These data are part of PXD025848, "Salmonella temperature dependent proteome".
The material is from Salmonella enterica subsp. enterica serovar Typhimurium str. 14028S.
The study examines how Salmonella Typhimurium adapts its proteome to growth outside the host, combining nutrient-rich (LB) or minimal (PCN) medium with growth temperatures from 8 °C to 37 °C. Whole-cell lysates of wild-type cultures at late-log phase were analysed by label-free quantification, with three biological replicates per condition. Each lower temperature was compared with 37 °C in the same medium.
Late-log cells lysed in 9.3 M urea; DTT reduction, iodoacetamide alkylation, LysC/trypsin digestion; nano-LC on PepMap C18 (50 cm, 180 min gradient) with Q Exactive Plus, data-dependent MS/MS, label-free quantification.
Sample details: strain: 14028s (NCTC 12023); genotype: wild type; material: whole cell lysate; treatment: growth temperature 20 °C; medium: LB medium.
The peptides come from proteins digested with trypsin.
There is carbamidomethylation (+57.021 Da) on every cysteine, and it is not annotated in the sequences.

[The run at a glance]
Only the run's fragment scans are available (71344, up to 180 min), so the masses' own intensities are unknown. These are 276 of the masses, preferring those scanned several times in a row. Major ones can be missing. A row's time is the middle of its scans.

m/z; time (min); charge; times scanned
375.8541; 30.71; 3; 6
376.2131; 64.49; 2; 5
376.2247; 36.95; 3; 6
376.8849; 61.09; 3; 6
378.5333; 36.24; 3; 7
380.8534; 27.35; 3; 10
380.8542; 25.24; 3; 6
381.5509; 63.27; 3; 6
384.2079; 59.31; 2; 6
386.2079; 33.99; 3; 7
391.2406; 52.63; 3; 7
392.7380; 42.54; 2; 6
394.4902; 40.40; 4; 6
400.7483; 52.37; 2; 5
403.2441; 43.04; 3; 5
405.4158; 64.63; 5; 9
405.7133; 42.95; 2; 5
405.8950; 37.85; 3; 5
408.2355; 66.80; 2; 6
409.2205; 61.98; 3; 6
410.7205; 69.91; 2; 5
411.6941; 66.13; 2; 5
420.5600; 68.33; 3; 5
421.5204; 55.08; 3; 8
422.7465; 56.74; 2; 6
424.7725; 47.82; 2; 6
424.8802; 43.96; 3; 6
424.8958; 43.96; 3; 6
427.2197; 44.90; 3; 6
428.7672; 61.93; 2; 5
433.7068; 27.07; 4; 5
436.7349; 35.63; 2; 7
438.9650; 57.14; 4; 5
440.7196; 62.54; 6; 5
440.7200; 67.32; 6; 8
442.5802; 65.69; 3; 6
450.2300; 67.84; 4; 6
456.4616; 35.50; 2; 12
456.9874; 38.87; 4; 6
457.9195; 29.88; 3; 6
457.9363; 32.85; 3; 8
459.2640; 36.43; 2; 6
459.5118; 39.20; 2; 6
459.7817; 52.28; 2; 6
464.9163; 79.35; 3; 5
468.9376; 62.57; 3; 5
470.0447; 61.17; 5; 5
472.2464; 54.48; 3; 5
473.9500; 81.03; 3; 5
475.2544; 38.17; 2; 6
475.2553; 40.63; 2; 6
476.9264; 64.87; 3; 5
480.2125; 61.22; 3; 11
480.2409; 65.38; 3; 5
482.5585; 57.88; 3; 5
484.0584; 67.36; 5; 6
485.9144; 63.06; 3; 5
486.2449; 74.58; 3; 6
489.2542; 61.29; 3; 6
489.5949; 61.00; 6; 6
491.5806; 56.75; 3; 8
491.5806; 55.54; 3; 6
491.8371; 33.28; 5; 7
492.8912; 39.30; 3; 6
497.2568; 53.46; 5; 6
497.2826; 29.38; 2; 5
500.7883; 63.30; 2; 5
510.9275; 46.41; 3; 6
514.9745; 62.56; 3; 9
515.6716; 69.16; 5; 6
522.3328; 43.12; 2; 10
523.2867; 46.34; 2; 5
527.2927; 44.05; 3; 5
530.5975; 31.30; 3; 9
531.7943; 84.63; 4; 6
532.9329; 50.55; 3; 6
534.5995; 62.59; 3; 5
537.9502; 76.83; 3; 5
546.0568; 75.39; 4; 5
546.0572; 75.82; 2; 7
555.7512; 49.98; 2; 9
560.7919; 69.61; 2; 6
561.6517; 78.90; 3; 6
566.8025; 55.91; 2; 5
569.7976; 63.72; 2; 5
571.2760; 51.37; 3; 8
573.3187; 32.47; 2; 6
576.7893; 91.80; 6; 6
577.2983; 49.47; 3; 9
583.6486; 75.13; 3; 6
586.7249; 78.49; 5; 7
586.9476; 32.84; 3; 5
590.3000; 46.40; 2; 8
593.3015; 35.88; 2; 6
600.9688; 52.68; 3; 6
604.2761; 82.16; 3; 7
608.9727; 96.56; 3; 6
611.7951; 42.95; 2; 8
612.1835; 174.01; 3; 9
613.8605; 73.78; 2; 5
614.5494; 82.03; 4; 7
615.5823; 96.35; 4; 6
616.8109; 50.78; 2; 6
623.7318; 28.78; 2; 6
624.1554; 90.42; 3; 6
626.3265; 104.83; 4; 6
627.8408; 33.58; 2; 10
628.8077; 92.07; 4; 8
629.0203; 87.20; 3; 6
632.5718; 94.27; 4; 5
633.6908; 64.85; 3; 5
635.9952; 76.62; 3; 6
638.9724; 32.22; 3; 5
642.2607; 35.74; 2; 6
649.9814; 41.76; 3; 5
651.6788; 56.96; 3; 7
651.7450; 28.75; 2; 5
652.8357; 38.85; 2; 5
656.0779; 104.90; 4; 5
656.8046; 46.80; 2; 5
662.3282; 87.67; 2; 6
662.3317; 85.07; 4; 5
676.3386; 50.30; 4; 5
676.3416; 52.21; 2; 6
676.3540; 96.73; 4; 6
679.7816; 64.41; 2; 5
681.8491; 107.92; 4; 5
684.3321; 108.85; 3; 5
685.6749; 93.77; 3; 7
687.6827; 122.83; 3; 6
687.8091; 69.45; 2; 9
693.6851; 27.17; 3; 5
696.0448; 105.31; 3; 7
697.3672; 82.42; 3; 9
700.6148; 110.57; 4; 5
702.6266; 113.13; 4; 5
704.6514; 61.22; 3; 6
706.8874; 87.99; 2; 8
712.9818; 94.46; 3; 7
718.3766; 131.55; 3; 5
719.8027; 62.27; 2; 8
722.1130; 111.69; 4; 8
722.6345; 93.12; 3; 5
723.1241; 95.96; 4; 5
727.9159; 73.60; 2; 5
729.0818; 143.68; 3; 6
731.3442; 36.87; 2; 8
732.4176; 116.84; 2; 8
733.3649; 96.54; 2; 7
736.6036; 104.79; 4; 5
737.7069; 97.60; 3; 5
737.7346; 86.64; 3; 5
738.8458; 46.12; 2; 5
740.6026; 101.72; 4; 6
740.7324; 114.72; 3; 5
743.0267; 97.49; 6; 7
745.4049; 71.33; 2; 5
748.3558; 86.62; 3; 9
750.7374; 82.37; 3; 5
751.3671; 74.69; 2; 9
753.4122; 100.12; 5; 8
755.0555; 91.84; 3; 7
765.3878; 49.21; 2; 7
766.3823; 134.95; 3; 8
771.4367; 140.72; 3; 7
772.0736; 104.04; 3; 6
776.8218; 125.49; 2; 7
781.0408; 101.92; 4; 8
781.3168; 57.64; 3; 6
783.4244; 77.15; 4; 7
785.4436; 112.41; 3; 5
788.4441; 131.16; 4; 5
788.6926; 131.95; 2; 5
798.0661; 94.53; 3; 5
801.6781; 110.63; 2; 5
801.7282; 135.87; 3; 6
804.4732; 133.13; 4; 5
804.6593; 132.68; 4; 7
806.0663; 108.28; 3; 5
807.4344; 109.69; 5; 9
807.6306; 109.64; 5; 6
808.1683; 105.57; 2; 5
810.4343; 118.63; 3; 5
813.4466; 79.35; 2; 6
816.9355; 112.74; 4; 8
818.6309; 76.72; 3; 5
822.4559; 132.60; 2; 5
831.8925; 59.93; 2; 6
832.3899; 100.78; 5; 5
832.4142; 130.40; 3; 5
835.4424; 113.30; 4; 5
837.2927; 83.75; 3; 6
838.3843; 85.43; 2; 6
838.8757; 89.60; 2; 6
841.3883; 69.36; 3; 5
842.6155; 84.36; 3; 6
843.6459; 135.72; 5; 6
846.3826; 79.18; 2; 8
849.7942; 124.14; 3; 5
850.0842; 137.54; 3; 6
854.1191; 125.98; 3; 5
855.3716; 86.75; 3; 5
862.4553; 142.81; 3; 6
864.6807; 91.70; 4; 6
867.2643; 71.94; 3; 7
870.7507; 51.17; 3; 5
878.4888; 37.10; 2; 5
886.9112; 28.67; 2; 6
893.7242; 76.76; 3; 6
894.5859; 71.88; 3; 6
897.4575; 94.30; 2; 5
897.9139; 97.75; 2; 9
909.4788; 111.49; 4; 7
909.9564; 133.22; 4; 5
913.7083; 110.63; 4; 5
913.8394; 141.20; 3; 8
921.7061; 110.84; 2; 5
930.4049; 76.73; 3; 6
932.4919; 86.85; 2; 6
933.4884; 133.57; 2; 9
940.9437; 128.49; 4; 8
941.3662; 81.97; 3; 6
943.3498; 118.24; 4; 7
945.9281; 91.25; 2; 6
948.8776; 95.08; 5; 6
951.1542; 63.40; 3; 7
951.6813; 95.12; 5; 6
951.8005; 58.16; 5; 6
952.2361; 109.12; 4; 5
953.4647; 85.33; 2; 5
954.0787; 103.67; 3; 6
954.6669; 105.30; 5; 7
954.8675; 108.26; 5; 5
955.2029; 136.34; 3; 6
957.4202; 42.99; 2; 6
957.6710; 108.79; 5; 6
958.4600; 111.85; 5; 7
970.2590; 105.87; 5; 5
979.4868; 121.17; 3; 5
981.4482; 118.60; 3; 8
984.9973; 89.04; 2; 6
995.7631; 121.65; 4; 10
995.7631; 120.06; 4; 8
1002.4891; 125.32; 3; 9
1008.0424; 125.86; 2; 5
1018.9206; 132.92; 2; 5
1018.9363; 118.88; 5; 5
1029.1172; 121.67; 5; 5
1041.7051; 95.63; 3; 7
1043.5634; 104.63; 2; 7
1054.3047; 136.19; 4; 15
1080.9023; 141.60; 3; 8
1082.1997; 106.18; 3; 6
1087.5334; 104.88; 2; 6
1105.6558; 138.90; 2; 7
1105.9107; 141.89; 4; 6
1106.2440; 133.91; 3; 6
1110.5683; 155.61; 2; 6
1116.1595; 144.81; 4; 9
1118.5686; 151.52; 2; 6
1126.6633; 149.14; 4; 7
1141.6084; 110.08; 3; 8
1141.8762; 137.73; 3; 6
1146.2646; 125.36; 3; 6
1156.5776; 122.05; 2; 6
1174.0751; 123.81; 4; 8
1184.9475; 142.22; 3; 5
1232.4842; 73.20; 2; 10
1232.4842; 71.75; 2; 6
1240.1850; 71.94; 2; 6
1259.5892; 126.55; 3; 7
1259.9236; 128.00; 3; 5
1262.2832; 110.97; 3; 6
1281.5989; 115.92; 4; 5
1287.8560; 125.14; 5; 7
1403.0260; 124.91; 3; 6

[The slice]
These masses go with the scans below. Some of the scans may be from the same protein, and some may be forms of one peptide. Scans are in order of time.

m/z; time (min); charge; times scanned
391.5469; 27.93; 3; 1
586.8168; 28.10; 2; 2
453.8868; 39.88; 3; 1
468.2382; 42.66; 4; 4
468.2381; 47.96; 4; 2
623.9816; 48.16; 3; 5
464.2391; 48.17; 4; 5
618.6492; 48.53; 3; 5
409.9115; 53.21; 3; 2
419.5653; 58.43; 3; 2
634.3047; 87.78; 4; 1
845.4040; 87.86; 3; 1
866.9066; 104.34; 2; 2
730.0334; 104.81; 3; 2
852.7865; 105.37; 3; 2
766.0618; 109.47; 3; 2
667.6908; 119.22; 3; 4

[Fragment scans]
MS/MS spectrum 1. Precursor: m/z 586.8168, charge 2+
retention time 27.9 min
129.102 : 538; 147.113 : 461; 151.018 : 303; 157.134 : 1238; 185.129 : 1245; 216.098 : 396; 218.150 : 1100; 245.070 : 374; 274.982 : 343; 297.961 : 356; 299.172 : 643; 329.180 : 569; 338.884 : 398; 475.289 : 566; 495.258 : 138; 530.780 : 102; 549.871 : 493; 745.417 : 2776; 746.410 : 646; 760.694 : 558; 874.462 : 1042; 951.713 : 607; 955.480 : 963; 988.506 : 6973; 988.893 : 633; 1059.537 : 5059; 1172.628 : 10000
Proposed peptide: LANEGNVKEAK (prob. 0.99)
Ion assignments: 129.102 [y1-H2O] | 147.113 [y1] | 157.134 [a2] | 185.129 [b2] | 218.150 [y2] | 299.172 [b3] | 329.180 [y3-H2O] | 475.289 [y4] | 745.417 [y7] | 874.462 [y8] | 955.480 [b9] | 988.506 [y9] | 1059.537 [y10] | 1172.628 [p]

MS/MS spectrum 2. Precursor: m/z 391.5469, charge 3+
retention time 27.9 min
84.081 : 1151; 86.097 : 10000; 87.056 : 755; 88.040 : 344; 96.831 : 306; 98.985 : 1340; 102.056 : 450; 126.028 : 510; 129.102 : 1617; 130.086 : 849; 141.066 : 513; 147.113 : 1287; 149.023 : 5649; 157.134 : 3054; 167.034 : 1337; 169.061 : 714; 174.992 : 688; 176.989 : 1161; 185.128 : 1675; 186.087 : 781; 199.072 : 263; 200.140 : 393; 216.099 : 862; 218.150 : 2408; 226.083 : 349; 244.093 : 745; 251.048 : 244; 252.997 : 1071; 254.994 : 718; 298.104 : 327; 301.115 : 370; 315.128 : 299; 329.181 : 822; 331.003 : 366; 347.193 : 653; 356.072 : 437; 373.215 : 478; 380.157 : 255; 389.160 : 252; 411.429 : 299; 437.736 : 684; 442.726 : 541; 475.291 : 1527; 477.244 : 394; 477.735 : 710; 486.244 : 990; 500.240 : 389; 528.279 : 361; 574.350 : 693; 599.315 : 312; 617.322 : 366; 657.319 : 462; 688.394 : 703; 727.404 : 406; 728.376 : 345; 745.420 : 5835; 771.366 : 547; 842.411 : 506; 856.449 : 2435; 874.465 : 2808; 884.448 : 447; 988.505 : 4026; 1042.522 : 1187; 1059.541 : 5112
The same neutral mass as scan 1, at another charge and at about the same time. Shared peaks include scan 1's b2, y1, y2, y4, y7, y8, y9 and y10.
Proposed peptide: LANEGNVKEAK (prob. 0.99)
Ion assignments: 84.081 [imm K-NH3] | 86.097 [imm L/I] | 87.056 [imm N] | 102.056 [imm E] | 129.102 [y1-H2O] | 130.086 [y1-NH3] | 147.113 [y1] | 157.134 [a2] | 185.128 [b2] | 186.087 [internal AN] | 200.140 [y2-H2O] | 216.099 [internal NE-CO] | 218.150 [y2] | 226.083 [internal NE-H2O] | 244.093 [internal NE] | 301.115 [internal NEG] | 315.128 [internal ANE] | 329.181 [y3-H2O] | 347.193 [y3] | 373.215 [y7++] | 437.736 [y8++] | 475.291 [y4] | 486.244 [y9-NH3++] | 574.350 [y5] | 688.394 [y6] | 727.404 [y7-H2O] | 745.420 [y7] | 856.449 [y8-H2O] | 874.465 [y8] | 988.505 [y9] | 1042.522 [y10-NH3] | 1059.541 [y10]

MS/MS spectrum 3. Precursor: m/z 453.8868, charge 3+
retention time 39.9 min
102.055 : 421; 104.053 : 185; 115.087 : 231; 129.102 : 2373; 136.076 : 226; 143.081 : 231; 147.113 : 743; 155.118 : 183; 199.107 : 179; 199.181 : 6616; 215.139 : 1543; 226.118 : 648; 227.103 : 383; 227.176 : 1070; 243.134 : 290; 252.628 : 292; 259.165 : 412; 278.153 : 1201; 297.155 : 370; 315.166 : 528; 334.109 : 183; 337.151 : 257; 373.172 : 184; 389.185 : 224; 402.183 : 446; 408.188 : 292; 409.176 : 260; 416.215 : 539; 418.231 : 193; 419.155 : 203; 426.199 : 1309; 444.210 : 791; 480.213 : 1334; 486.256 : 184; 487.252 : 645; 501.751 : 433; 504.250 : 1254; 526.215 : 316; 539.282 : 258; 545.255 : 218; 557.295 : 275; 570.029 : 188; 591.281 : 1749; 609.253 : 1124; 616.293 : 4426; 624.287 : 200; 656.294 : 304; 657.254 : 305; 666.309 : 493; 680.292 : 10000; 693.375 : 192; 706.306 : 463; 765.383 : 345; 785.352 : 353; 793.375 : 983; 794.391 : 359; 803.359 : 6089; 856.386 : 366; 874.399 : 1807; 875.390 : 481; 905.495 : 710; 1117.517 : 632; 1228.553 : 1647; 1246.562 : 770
Proposed peptide: LEDKAPDSPEMK (prob. 0.99)
Ion assignments: 102.055 [imm E] | 104.053 [imm M] | 129.102 [y1-H2O] | 147.113 [y1] | 215.139 [a2] | 243.134 [b2] | 252.628 [y4++] | 278.153 [y2] | 315.166 [internal DKA] | 373.172 [internal EDK] | 389.185 [y3-H2O] | 402.183 [y7++] | 444.210 [internal EDKA] | 486.256 [b4] | 501.751 [y9++] | 504.250 [y4] | 526.215 [internal PDSPE] | 539.282 [b5-H2O] | 557.295 [b5] | 591.281 [y5] | 657.254 [internal PDSPEM] | 706.306 [y6] | 785.352 [y7-H2O] | 803.359 [y7] | 856.386 [y8-H2O] | 874.399 [y8] | 1117.517 [y10] | 1228.553 [y11-H2O] | 1246.562 [y11]
Probably mixed in: LIAEAM(+15.99)DK [z=2] - 227.176 [b2] | 409.176 [y3] | 480.213 [y4] | 609.253 [y5] | 680.292 [y6] | 793.375 [y7]

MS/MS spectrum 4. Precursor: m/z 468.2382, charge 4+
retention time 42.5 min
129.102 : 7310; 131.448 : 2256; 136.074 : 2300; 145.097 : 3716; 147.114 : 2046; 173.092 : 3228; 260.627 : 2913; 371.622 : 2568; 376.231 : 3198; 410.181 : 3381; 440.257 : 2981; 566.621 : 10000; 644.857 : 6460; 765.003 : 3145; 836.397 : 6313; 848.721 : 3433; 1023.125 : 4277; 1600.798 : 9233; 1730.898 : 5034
Proposed peptide: ATPPKLEDKAPDSPEM(+15.99)K (prob. 0.90)
Ion assignments: 129.102 [y1-H2O] | 145.097 [a2] | 147.114 [y1] | 173.092 [b2] | 260.627 [y4++] | 410.181 [y7++] | 566.621 [y15+++] | 1600.798 [y14]

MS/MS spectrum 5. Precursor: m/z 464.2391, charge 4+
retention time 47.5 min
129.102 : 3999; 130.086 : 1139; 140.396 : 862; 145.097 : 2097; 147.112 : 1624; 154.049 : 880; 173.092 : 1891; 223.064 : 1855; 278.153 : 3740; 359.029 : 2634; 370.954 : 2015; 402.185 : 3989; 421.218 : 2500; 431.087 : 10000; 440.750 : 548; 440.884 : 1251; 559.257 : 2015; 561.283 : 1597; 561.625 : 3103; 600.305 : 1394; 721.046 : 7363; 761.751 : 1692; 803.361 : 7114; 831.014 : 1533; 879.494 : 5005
Relative to scan 4, the neutral mass is about 16.00 Da lighter. The peaks in common include scan 4's b2 and y1. Shifted by that mass, divided by the ion's charge: scan 4's y7++ to 402.185, y15+++ to 561.283.
Proposed peptide: ATPPKLEDKAPDSPEMK (prob. 0.90)
Ion assignments: 129.102 [y1-H2O] | 130.086 [y1-NH3] | 145.097 [a2] | 147.112 [y1] | 173.092 [b2] | 278.153 [y2] | 402.185 [y7++] | 421.218 [y15++++] | 559.257 [y10++] | 561.283 [y15+++] | 803.361 [y7]

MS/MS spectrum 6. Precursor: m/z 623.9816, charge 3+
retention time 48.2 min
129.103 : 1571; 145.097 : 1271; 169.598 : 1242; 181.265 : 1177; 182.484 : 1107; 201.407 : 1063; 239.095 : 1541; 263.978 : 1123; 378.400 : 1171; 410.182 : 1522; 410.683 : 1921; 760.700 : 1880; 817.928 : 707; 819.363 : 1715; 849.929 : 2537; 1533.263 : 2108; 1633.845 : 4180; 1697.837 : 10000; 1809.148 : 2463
Proposed peptide: ATPPKLEDKAPDSPEM(+15.99)K (prob. 0.60); else something else (prob. 0.40)
Ion assignments: 129.103 [y1-H2O] | 145.097 [a2] | 410.182 [y7++] | 819.363 [y7] | 1633.845 [y15-CH4SO] | 1697.837 [y15]

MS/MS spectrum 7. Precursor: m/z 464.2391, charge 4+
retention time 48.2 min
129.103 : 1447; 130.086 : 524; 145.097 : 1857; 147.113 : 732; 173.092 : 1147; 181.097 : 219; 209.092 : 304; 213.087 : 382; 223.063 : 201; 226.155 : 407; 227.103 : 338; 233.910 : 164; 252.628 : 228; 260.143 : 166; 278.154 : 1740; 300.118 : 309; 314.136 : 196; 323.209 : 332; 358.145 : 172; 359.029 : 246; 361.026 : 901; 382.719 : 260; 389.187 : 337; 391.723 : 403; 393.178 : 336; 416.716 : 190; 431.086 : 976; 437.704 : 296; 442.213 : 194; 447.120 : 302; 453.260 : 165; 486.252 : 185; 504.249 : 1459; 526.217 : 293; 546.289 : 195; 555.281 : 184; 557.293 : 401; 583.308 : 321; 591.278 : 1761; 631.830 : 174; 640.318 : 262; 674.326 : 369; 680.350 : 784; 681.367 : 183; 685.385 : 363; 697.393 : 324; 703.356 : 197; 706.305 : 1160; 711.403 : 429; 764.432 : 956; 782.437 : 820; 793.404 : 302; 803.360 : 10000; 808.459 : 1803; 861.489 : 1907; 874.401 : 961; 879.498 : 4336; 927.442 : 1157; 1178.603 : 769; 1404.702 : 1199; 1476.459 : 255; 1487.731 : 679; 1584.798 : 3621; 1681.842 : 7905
Same precursor as scan 5. The peaks in common include that scan's b2, y1, y2 and y7.
Proposed peptide: ATPPKLEDKAPDSPEMK (prob. 0.99)
Ion assignments: 129.103 [y1-H2O] | 130.086 [y1-NH3] | 145.097 [a2] | 147.113 [y1] | 173.092 [b2] | 209.092 [internal PE-H2O] | 213.087 [internal PD] | 226.155 [internal PK] | 227.103 [internal PE] | 252.628 [y4++] | 260.143 [y2-H2O] | 278.154 [y2] | 300.118 [internal PDS] | 314.136 [internal SPE] | 323.209 [internal PPK] | 358.145 [internal PEM] | 389.187 [y3-H2O] | 393.178 [y7-H2O++] | 437.704 [y8++] | 486.252 [internal KLED] | 504.249 [y4] | 526.217 [internal PDSPE] | 583.308 [internal PKLED] | 591.278 [y5] | 706.305 [y6] | 711.403 [internal PKLEDK] | 803.360 [y7] | 874.401 [y8] | 1487.731 [y13] | 1584.798 [y14] | 1681.842 [y15]

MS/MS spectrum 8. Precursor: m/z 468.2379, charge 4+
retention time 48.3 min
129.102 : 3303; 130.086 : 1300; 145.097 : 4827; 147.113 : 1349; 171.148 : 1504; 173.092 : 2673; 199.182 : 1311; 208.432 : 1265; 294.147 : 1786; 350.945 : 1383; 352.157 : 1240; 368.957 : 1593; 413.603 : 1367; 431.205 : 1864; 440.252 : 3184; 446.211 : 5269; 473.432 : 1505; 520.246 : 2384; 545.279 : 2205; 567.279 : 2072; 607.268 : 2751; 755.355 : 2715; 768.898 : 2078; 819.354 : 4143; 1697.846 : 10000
Against scan 5, this peptide measures about 16.00 Da heavier. Recurring here: scan 5's b2 and y1. Shifted by that mass: that scan's y2 to 294.147, y7 to 819.354.
Proposed peptide: ATPPKLEDKAPDSPEM(+15.99)K (prob. 0.90)
Ion assignments: 129.102 [y1-H2O] | 130.086 [y1-NH3] | 145.097 [a2] | 147.113 [y1] | 173.092 [b2] | 294.147 [y2] | 520.246 [y4] | 607.268 [y5] | 755.355 [y7-CH4SO] | 819.354 [y7] | 1697.846 [y15]

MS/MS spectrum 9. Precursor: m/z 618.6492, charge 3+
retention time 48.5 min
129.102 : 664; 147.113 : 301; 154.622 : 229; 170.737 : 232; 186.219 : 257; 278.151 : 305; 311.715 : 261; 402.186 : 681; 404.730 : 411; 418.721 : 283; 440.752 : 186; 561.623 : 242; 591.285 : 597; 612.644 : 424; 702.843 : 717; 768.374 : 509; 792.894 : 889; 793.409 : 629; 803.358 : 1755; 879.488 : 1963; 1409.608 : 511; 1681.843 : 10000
The same neutral mass as scan 5, in a different charge state. Recurring here: scan 5's y1, y2, y7 and y7++.
Proposed peptide: ATPPKLEDKAPDSPEMK (prob. 0.90)
Ion assignments: 129.102 [y1-H2O] | 147.113 [y1] | 278.151 [y2] | 402.186 [y7++] | 591.285 [y5] | 612.644 [p-H2O+++] | 792.894 [y14++] | 803.358 [y7] | 1681.843 [y15]

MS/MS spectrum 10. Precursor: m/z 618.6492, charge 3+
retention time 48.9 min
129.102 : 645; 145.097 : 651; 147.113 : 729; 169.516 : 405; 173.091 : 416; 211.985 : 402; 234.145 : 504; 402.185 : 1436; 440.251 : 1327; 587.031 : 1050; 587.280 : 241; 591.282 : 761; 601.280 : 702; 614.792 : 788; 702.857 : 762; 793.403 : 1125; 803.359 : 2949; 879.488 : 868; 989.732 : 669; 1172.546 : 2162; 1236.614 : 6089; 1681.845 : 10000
The same precursor as scan 9 and at about the same time. Recurring here: scan 9's y1, y5, y7, y7++ and y15.
Proposed peptide: ATPPKLEDKAPDSPEMK (prob. 0.90)
Ion assignments: 129.102 [y1-H2O] | 145.097 [a2] | 147.113 [y1] | 173.091 [b2] | 402.185 [y7++] | 591.282 [y5] | 803.359 [y7] | 1681.845 [y15]

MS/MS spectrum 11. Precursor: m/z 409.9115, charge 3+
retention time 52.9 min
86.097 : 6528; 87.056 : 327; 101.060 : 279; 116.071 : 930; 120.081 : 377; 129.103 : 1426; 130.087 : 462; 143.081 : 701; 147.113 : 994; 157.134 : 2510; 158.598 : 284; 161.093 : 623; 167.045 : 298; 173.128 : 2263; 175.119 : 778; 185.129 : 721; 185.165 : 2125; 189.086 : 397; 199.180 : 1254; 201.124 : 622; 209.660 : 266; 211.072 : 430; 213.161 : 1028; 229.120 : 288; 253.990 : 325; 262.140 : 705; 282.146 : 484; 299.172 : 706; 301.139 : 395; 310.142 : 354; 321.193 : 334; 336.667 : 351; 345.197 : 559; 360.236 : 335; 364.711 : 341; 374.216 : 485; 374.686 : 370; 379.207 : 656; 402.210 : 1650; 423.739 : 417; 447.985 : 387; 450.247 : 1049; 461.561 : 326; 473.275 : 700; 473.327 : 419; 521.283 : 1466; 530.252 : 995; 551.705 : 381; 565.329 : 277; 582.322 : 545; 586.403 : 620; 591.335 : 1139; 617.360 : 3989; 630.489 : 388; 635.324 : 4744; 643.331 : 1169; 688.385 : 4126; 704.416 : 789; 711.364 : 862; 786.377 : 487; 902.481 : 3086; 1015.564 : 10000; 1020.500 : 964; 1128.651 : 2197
Proposed peptide: VLLVDGGGSVRR (prob. 0.98)
Ion assignments: 86.097 [imm L/I] | 175.119 [y1] | 185.165 [a2] | 213.161 [b2] | 402.210 [y8++] | 688.385 [y7] | 902.481 [y9] | 1015.564 [y10] | 1128.651 [y11]

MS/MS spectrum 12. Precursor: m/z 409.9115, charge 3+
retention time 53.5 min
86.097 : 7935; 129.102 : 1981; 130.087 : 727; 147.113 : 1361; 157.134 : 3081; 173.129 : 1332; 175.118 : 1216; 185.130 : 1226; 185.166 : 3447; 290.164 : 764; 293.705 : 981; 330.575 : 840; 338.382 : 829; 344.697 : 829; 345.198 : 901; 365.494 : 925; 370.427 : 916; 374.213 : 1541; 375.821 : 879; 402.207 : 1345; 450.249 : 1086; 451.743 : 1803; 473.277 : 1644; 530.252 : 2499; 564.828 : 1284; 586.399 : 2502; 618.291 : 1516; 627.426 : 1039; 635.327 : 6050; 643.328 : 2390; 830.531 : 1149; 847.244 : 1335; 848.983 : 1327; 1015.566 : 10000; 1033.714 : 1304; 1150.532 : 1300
The same precursor as scan 11. The peaks in common include scan 11's y1, y8++ and y10.
Proposed peptide: VLLVDGGGSVRR (prob. 0.99)
Ion assignments: 86.097 [imm L/I] | 175.118 [y1] | 185.166 [a2] | 344.697 [y7++] | 402.207 [y8++] | 451.743 [y9++] | 564.828 [y11++] | 1015.566 [y10]

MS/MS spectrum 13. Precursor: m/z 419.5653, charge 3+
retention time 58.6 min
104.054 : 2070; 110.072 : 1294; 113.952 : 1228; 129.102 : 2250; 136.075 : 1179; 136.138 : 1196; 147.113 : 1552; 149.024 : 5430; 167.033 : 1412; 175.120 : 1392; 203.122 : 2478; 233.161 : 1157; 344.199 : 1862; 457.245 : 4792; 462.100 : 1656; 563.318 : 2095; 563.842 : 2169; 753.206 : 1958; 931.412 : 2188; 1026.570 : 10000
Proposed peptide: MVIPEVRQER (prob. 0.80); else something else (prob. 0.20)
Ion assignments: 104.054 [imm M] | 175.120 [y1] | 203.122 [a2] | 344.199 [b3] | 457.245 [y7++] | 563.318 [y9++] | 1026.570 [y8]

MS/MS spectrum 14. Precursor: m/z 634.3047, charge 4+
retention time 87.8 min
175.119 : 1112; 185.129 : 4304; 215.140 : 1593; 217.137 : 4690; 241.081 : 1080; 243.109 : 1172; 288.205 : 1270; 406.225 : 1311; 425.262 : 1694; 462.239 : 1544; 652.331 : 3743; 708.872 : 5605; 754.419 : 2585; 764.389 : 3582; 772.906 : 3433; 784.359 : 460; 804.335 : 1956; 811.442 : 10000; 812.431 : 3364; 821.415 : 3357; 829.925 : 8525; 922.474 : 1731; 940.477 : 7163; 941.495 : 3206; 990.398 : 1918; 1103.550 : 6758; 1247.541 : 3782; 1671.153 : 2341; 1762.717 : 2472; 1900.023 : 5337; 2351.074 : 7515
Proposed peptide: AIVDAMRQSDADSAYEGSLEHLR (prob. 0.90)
Ion assignments: 175.119 [y1] | 185.129 [b2] | 288.205 [y2] | 406.225 [y7++] | 425.262 [y3] | 754.419 [y6] | 811.442 [y7] | 922.474 [y8-H2O] | 940.477 [y8] | 1103.550 [y9]

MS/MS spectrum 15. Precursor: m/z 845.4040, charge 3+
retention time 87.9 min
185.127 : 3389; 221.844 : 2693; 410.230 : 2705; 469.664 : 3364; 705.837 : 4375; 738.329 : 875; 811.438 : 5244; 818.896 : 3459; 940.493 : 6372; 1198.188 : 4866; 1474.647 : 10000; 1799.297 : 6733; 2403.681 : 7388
Same neutral mass as scan 14, in a different charge state and at about the same time. Recurring here: that scan's b2, y7 and y8.
Proposed peptide: AIVDAMRQSDADSAYEGSLEHLR (prob. 0.60); else something else (prob. 0.40)
Ion assignments: 185.127 [b2] | 811.438 [y7] | 940.493 [y8]

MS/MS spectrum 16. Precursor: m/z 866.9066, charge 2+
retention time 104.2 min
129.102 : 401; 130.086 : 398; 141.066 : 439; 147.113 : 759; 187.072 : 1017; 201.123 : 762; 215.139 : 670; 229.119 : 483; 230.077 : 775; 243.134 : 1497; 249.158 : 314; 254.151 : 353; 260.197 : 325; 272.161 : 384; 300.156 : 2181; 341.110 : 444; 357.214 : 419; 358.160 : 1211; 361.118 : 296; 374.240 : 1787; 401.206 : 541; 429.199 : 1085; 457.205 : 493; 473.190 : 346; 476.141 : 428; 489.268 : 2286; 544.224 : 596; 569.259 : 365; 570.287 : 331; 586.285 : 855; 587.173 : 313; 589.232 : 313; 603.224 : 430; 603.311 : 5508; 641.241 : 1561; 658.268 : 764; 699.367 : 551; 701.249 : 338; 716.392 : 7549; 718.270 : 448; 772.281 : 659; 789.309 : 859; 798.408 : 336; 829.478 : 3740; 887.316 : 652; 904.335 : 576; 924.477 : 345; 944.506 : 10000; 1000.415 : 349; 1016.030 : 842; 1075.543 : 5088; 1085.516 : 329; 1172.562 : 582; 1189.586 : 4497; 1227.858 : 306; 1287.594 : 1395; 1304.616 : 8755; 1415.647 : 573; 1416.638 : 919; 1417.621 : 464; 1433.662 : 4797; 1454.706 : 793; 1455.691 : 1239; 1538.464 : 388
Proposed peptide: ADLEDNMDILNDNLK (prob. 0.99)
Ion assignments: 129.102 [y1-H2O] | 130.086 [y1-NH3] | 147.113 [y1] | 187.072 [b2] | 201.123 [internal DL-CO] | 215.139 [internal LE-CO] | 229.119 [internal DL] | 230.077 [internal DN] | 243.134 [internal LE] | 260.197 [y2] | 272.161 [a3] | 300.156 [b3] | 357.214 [y3-NH3] | 358.160 [internal DLE] | 361.118 [internal DNM] | 374.240 [y3] | 401.206 [a4] | 429.199 [b4] | 457.205 [internal LNDN] | 473.190 [internal DLED] | 476.141 [internal DNMD] | 489.268 [y4] | 544.224 [b5] | 586.285 [y5-NH3] | 603.311 [y5] | 641.241 [b6-NH3] | 658.268 [b6] | 699.367 [y6-NH3] | 716.392 [y6] | 772.281 [b7-NH3] | 789.309 [b7] | 829.478 [y7] | 887.316 [b8-NH3] | 904.335 [b8] | 944.506 [y8] | 1075.543 [y9] | 1172.562 [y10-NH3] | 1189.586 [y10] | 1287.594 [y11-NH3] | 1304.616 [y11] | 1415.647 [y12-H2O] | 1416.638 [y12-NH3] | 1433.662 [y12]

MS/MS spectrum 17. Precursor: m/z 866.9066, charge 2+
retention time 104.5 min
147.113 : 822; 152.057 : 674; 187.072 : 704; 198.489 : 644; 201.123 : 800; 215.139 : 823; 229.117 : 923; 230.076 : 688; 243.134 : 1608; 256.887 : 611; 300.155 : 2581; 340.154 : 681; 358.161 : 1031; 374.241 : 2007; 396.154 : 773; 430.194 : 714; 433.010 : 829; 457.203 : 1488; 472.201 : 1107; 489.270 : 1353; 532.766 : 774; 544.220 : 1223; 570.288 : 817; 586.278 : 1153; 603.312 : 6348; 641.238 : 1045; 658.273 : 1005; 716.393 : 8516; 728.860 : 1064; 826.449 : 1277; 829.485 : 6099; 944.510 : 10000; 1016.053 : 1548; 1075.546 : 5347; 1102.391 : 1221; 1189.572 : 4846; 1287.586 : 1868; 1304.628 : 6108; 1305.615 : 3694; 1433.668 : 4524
The same precursor as scan 16 and at about the same time. Shared peaks include that scan's y5, y6, y7, y8, y9, y10, y11 and y12.
Proposed peptide: ADLEDNMDILNDNLK (prob. 0.99)
Ion assignments: 147.113 [y1] | 187.072 [b2] | 201.123 [internal DL-CO] | 215.139 [internal LE-CO] | 229.117 [internal DL] | 230.076 [internal DN] | 243.134 [internal LE] | 300.155 [b3] | 340.154 [internal DLE-H2O] | 358.161 [internal DLE] | 374.241 [y3] | 457.203 [internal LNDN] | 472.201 [internal LEDN] | 489.270 [y4] | 544.220 [b5] | 586.278 [y5-NH3] | 603.312 [y5] | 641.238 [b6-NH3] | 658.273 [b6] | 716.393 [y6] | 829.485 [y7] | 944.510 [y8] | 1075.546 [y9] | 1189.572 [y10] | 1287.586 [y11-NH3] | 1304.628 [y11] | 1433.668 [y12]

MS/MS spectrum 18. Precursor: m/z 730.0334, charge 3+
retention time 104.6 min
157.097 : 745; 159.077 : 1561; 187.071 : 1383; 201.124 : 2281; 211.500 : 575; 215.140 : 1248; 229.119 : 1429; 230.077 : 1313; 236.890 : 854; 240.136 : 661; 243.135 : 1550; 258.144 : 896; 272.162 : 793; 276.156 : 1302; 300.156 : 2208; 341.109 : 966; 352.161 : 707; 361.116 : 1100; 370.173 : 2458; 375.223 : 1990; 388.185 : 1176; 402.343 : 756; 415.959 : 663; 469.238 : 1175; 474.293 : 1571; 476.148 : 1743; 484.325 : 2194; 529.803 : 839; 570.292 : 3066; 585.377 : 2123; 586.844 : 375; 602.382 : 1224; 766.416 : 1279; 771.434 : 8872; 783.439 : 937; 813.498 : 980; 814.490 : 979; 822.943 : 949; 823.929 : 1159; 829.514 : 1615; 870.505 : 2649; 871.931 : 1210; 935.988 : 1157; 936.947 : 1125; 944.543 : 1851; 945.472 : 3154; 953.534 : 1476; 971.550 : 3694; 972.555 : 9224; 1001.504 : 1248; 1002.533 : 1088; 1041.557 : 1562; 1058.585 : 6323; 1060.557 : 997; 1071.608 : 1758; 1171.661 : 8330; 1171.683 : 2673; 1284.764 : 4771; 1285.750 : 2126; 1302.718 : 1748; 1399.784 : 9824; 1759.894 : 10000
Compared with scan 16, this peptide measures about 455.28 Da heavier. Shared peaks include that scan's b2 and b3. Shifted by that mass: that scan's y1 to 602.382 (y5 here), y3 to 829.514 (y7 here), y4 to 944.543 (y8 here), y5 to 1058.585 (y9 here), y6 to 1171.661 (y10 here).
Proposed peptide: ADLEDNMDILNDNLKVVEK (prob. 0.99)
Ion assignments: 159.077 [a2] | 187.071 [b2] | 201.124 [internal DL-CO] | 215.140 [internal LE-CO] | 229.119 [internal DL] | 230.077 [internal DN] | 243.135 [internal LE] | 258.144 [y2-H2O] | 272.162 [a3] | 276.156 [y2] | 300.156 [b3] | 361.116 [internal DNM] | 375.223 [y3] | 474.293 [y4] | 476.148 [internal DNMD] | 529.803 [y9++] | 602.382 [y5] | 822.943 [y14++] | 829.514 [y7] | 871.931 [y15-NH3++] | 944.543 [y8] | 1001.504 [y17++] | 1041.557 [y9-NH3] | 1058.585 [y9] | 1171.661 [y10] | 1284.764 [y11] | 1399.784 [y12] | 1759.894 [y15]

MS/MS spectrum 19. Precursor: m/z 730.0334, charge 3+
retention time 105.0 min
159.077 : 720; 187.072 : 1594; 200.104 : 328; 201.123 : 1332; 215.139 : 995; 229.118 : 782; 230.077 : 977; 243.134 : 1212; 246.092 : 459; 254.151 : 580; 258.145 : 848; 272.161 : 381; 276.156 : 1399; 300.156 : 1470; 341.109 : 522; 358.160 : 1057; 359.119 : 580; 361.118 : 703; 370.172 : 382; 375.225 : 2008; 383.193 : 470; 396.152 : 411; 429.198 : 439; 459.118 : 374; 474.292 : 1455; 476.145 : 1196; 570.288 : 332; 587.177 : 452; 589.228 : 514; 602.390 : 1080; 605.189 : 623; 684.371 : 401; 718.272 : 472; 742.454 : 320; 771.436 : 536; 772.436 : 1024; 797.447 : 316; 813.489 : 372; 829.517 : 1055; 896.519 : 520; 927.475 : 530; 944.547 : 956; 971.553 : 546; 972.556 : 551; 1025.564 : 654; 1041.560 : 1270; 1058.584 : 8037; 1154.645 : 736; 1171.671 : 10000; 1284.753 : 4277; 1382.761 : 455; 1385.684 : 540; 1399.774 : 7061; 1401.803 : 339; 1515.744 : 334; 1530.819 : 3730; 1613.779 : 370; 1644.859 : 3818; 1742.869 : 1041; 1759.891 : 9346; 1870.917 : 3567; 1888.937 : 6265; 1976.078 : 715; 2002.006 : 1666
Same precursor as scan 18 and at about the same time. Shared peaks include that scan's y5, y7, y8, y9, y10, y11, y12 and y15.
Proposed peptide: ADLEDNMDILNDNLKVVEK (prob. 0.99)
Ion assignments: 159.077 [a2] | 187.072 [b2] | 201.123 [internal DL-CO] | 215.139 [internal LE-CO] | 229.118 [internal DL] | 230.077 [internal DN] | 243.134 [internal LE] | 246.092 [internal NM] | 258.145 [y2-H2O] | 272.161 [a3] | 276.156 [y2] | 300.156 [b3] | 341.109 [internal EDN-H2O] | 358.160 [internal DLE] | 359.119 [internal EDN] | 361.118 [internal DNM] | 375.225 [y3] | 429.198 [b4] | 474.292 [y4] | 476.145 [internal DNMD] | 602.390 [y5] | 829.517 [y7] | 944.547 [y8] | 1041.560 [y9-NH3] | 1058.584 [y9] | 1154.645 [y10-NH3] | 1171.671 [y10] | 1284.753 [y11] | 1382.761 [y12-NH3] | 1399.774 [y12] | 1530.819 [y13] | 1644.859 [y14] | 1742.869 [y15-NH3] | 1759.891 [y15] | 1870.917 [y16-H2O] | 1888.937 [y16] | 2002.006 [y17]

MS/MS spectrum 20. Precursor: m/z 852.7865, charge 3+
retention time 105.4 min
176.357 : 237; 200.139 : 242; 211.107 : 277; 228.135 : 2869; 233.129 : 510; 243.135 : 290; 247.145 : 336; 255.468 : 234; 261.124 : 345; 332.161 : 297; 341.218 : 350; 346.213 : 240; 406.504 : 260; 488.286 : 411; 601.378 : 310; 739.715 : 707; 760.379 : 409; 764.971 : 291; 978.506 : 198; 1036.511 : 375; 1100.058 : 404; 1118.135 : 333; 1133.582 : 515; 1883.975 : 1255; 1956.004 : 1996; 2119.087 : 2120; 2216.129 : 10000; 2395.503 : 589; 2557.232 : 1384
Proposed peptide: INIPYAGLDEQSGDRNVLLNLNK (prob. 0.60); else something else (prob. 0.40)
Ion assignments: 200.139 [a2] | 211.107 [b2-NH3] | 228.135 [b2] | 233.129 [internal PY-CO] | 261.124 [internal PY] | 332.161 [internal PYA] | 341.218 [b3] | 488.286 [y4] | 601.378 [y5] | 978.506 [b18++] | 1100.058 [y20-NH3++] | 1956.004 [b18] | 2119.087 [y19] | 2216.129 [y20]

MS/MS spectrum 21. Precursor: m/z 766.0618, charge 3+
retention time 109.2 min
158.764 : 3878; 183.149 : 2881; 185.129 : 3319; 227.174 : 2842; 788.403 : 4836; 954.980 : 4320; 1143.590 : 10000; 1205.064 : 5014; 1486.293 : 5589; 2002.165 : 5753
Proposed peptide: LAAQNDNVDVINQIEAIYHR (prob. 0.60); else something else (prob. 0.40)
Ion assignments: 185.129 [b2] | 788.403 [y6] | 1143.590 [y9]

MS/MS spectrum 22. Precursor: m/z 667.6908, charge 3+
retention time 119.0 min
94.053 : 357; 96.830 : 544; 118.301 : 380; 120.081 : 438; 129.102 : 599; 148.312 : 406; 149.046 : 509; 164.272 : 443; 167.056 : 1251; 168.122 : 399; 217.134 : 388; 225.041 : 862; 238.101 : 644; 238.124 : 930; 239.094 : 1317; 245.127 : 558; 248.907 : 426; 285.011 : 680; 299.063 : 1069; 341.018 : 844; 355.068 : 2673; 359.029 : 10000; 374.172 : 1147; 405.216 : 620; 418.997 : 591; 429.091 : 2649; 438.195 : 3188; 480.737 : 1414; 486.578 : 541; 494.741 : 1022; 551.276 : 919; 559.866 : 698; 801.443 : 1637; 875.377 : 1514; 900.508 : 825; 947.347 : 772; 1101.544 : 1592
Proposed peptide: DFRHGFDILVGQIDGALK (prob. 0.30); else DFRHGFDLLVGQIDGALK (prob. 0.30); else something else (prob. 0.40)
Ion assignments (top candidate): 120.081 [imm F] | 129.102 [y1-H2O] | 438.195 [b7++] | 494.741 [b8++] | 551.276 [b9++] | 801.443 [y8] | 875.377 [b7] | 900.508 [y9] | 1101.544 [b9]

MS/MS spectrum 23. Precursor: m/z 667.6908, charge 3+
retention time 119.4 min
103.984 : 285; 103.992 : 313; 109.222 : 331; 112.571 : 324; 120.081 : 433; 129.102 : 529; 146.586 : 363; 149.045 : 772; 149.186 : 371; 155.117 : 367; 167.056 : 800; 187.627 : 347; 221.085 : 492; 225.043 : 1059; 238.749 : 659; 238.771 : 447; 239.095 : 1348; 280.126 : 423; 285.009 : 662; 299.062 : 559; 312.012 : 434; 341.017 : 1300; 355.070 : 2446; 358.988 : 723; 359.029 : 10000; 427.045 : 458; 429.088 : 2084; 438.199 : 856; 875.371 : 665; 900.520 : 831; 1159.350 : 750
Proposed peptide: DFRHGFDILVGQIDGALK (prob. 0.30); else DFRHGFDLLVGQIDGALK (prob. 0.30); else something else (prob. 0.40)
Ion assignments (top candidate): 120.081 [imm F] | 129.102 [y1-H2O] | 438.199 [b7++] | 875.371 [b7] | 900.520 [y9]

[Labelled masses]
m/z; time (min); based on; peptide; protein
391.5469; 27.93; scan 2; LANEGNVKEAK; cybC
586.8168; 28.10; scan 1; LANEGNVKEAK; cybC
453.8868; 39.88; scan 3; LEDKAPDSPEMK; cybC
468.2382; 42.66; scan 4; ATPPKLEDKAPDSPEM(+15.99)K; cybC
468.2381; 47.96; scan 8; ATPPKLEDKAPDSPEM(+15.99)K; cybC
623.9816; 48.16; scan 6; ATPPKLEDKAPDSPEM(+15.99)K (uncertain); cybC, if the peptide is right
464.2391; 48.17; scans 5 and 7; ATPPKLEDKAPDSPEMK; cybC
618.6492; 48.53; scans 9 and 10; ATPPKLEDKAPDSPEMK; cybC
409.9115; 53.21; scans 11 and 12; VLLVDGGGSVRR; rraA
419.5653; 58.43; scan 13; MVIPEVRQER (uncertain); Regulatory protein (A0A0F6B1F0), if the peptide is right
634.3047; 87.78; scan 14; AIVDAMRQSDADSAYEGSLEHLR; Regulatory protein (A0A0F6B1F0)
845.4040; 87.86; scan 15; AIVDAMRQSDADSAYEGSLEHLR (uncertain); Regulatory protein (A0A0F6B1F0), if the peptide is right
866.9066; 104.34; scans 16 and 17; ADLEDNMDILNDNLK; cybC
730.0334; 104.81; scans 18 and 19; ADLEDNMDILNDNLKVVEK; cybC
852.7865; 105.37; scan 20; INIPYAGLDEQSGDRNVLLNLNK (uncertain); Regulatory protein (A0A0F6B1F0), if the peptide is right
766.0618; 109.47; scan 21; LAAQNDNVDVINQIEAIYHR (uncertain); Regulatory protein (A0A0F6B1F0), if the peptide is right
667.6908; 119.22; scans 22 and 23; DFRHGFDILVGQIDGALK (only a guess); cybC, if the peptide is right

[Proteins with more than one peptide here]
- Scans 1, 2, 3, 4, 5, 7, 8, 9, 10, 16, 17, 18 and 19: 5 peptides of Soluble cytochrome b562 (cybC, P63727). These scans cover residues 23-41, 65-81 and 100-110 of its 128 residues. Scans 6, 22 and 23 may belong here too.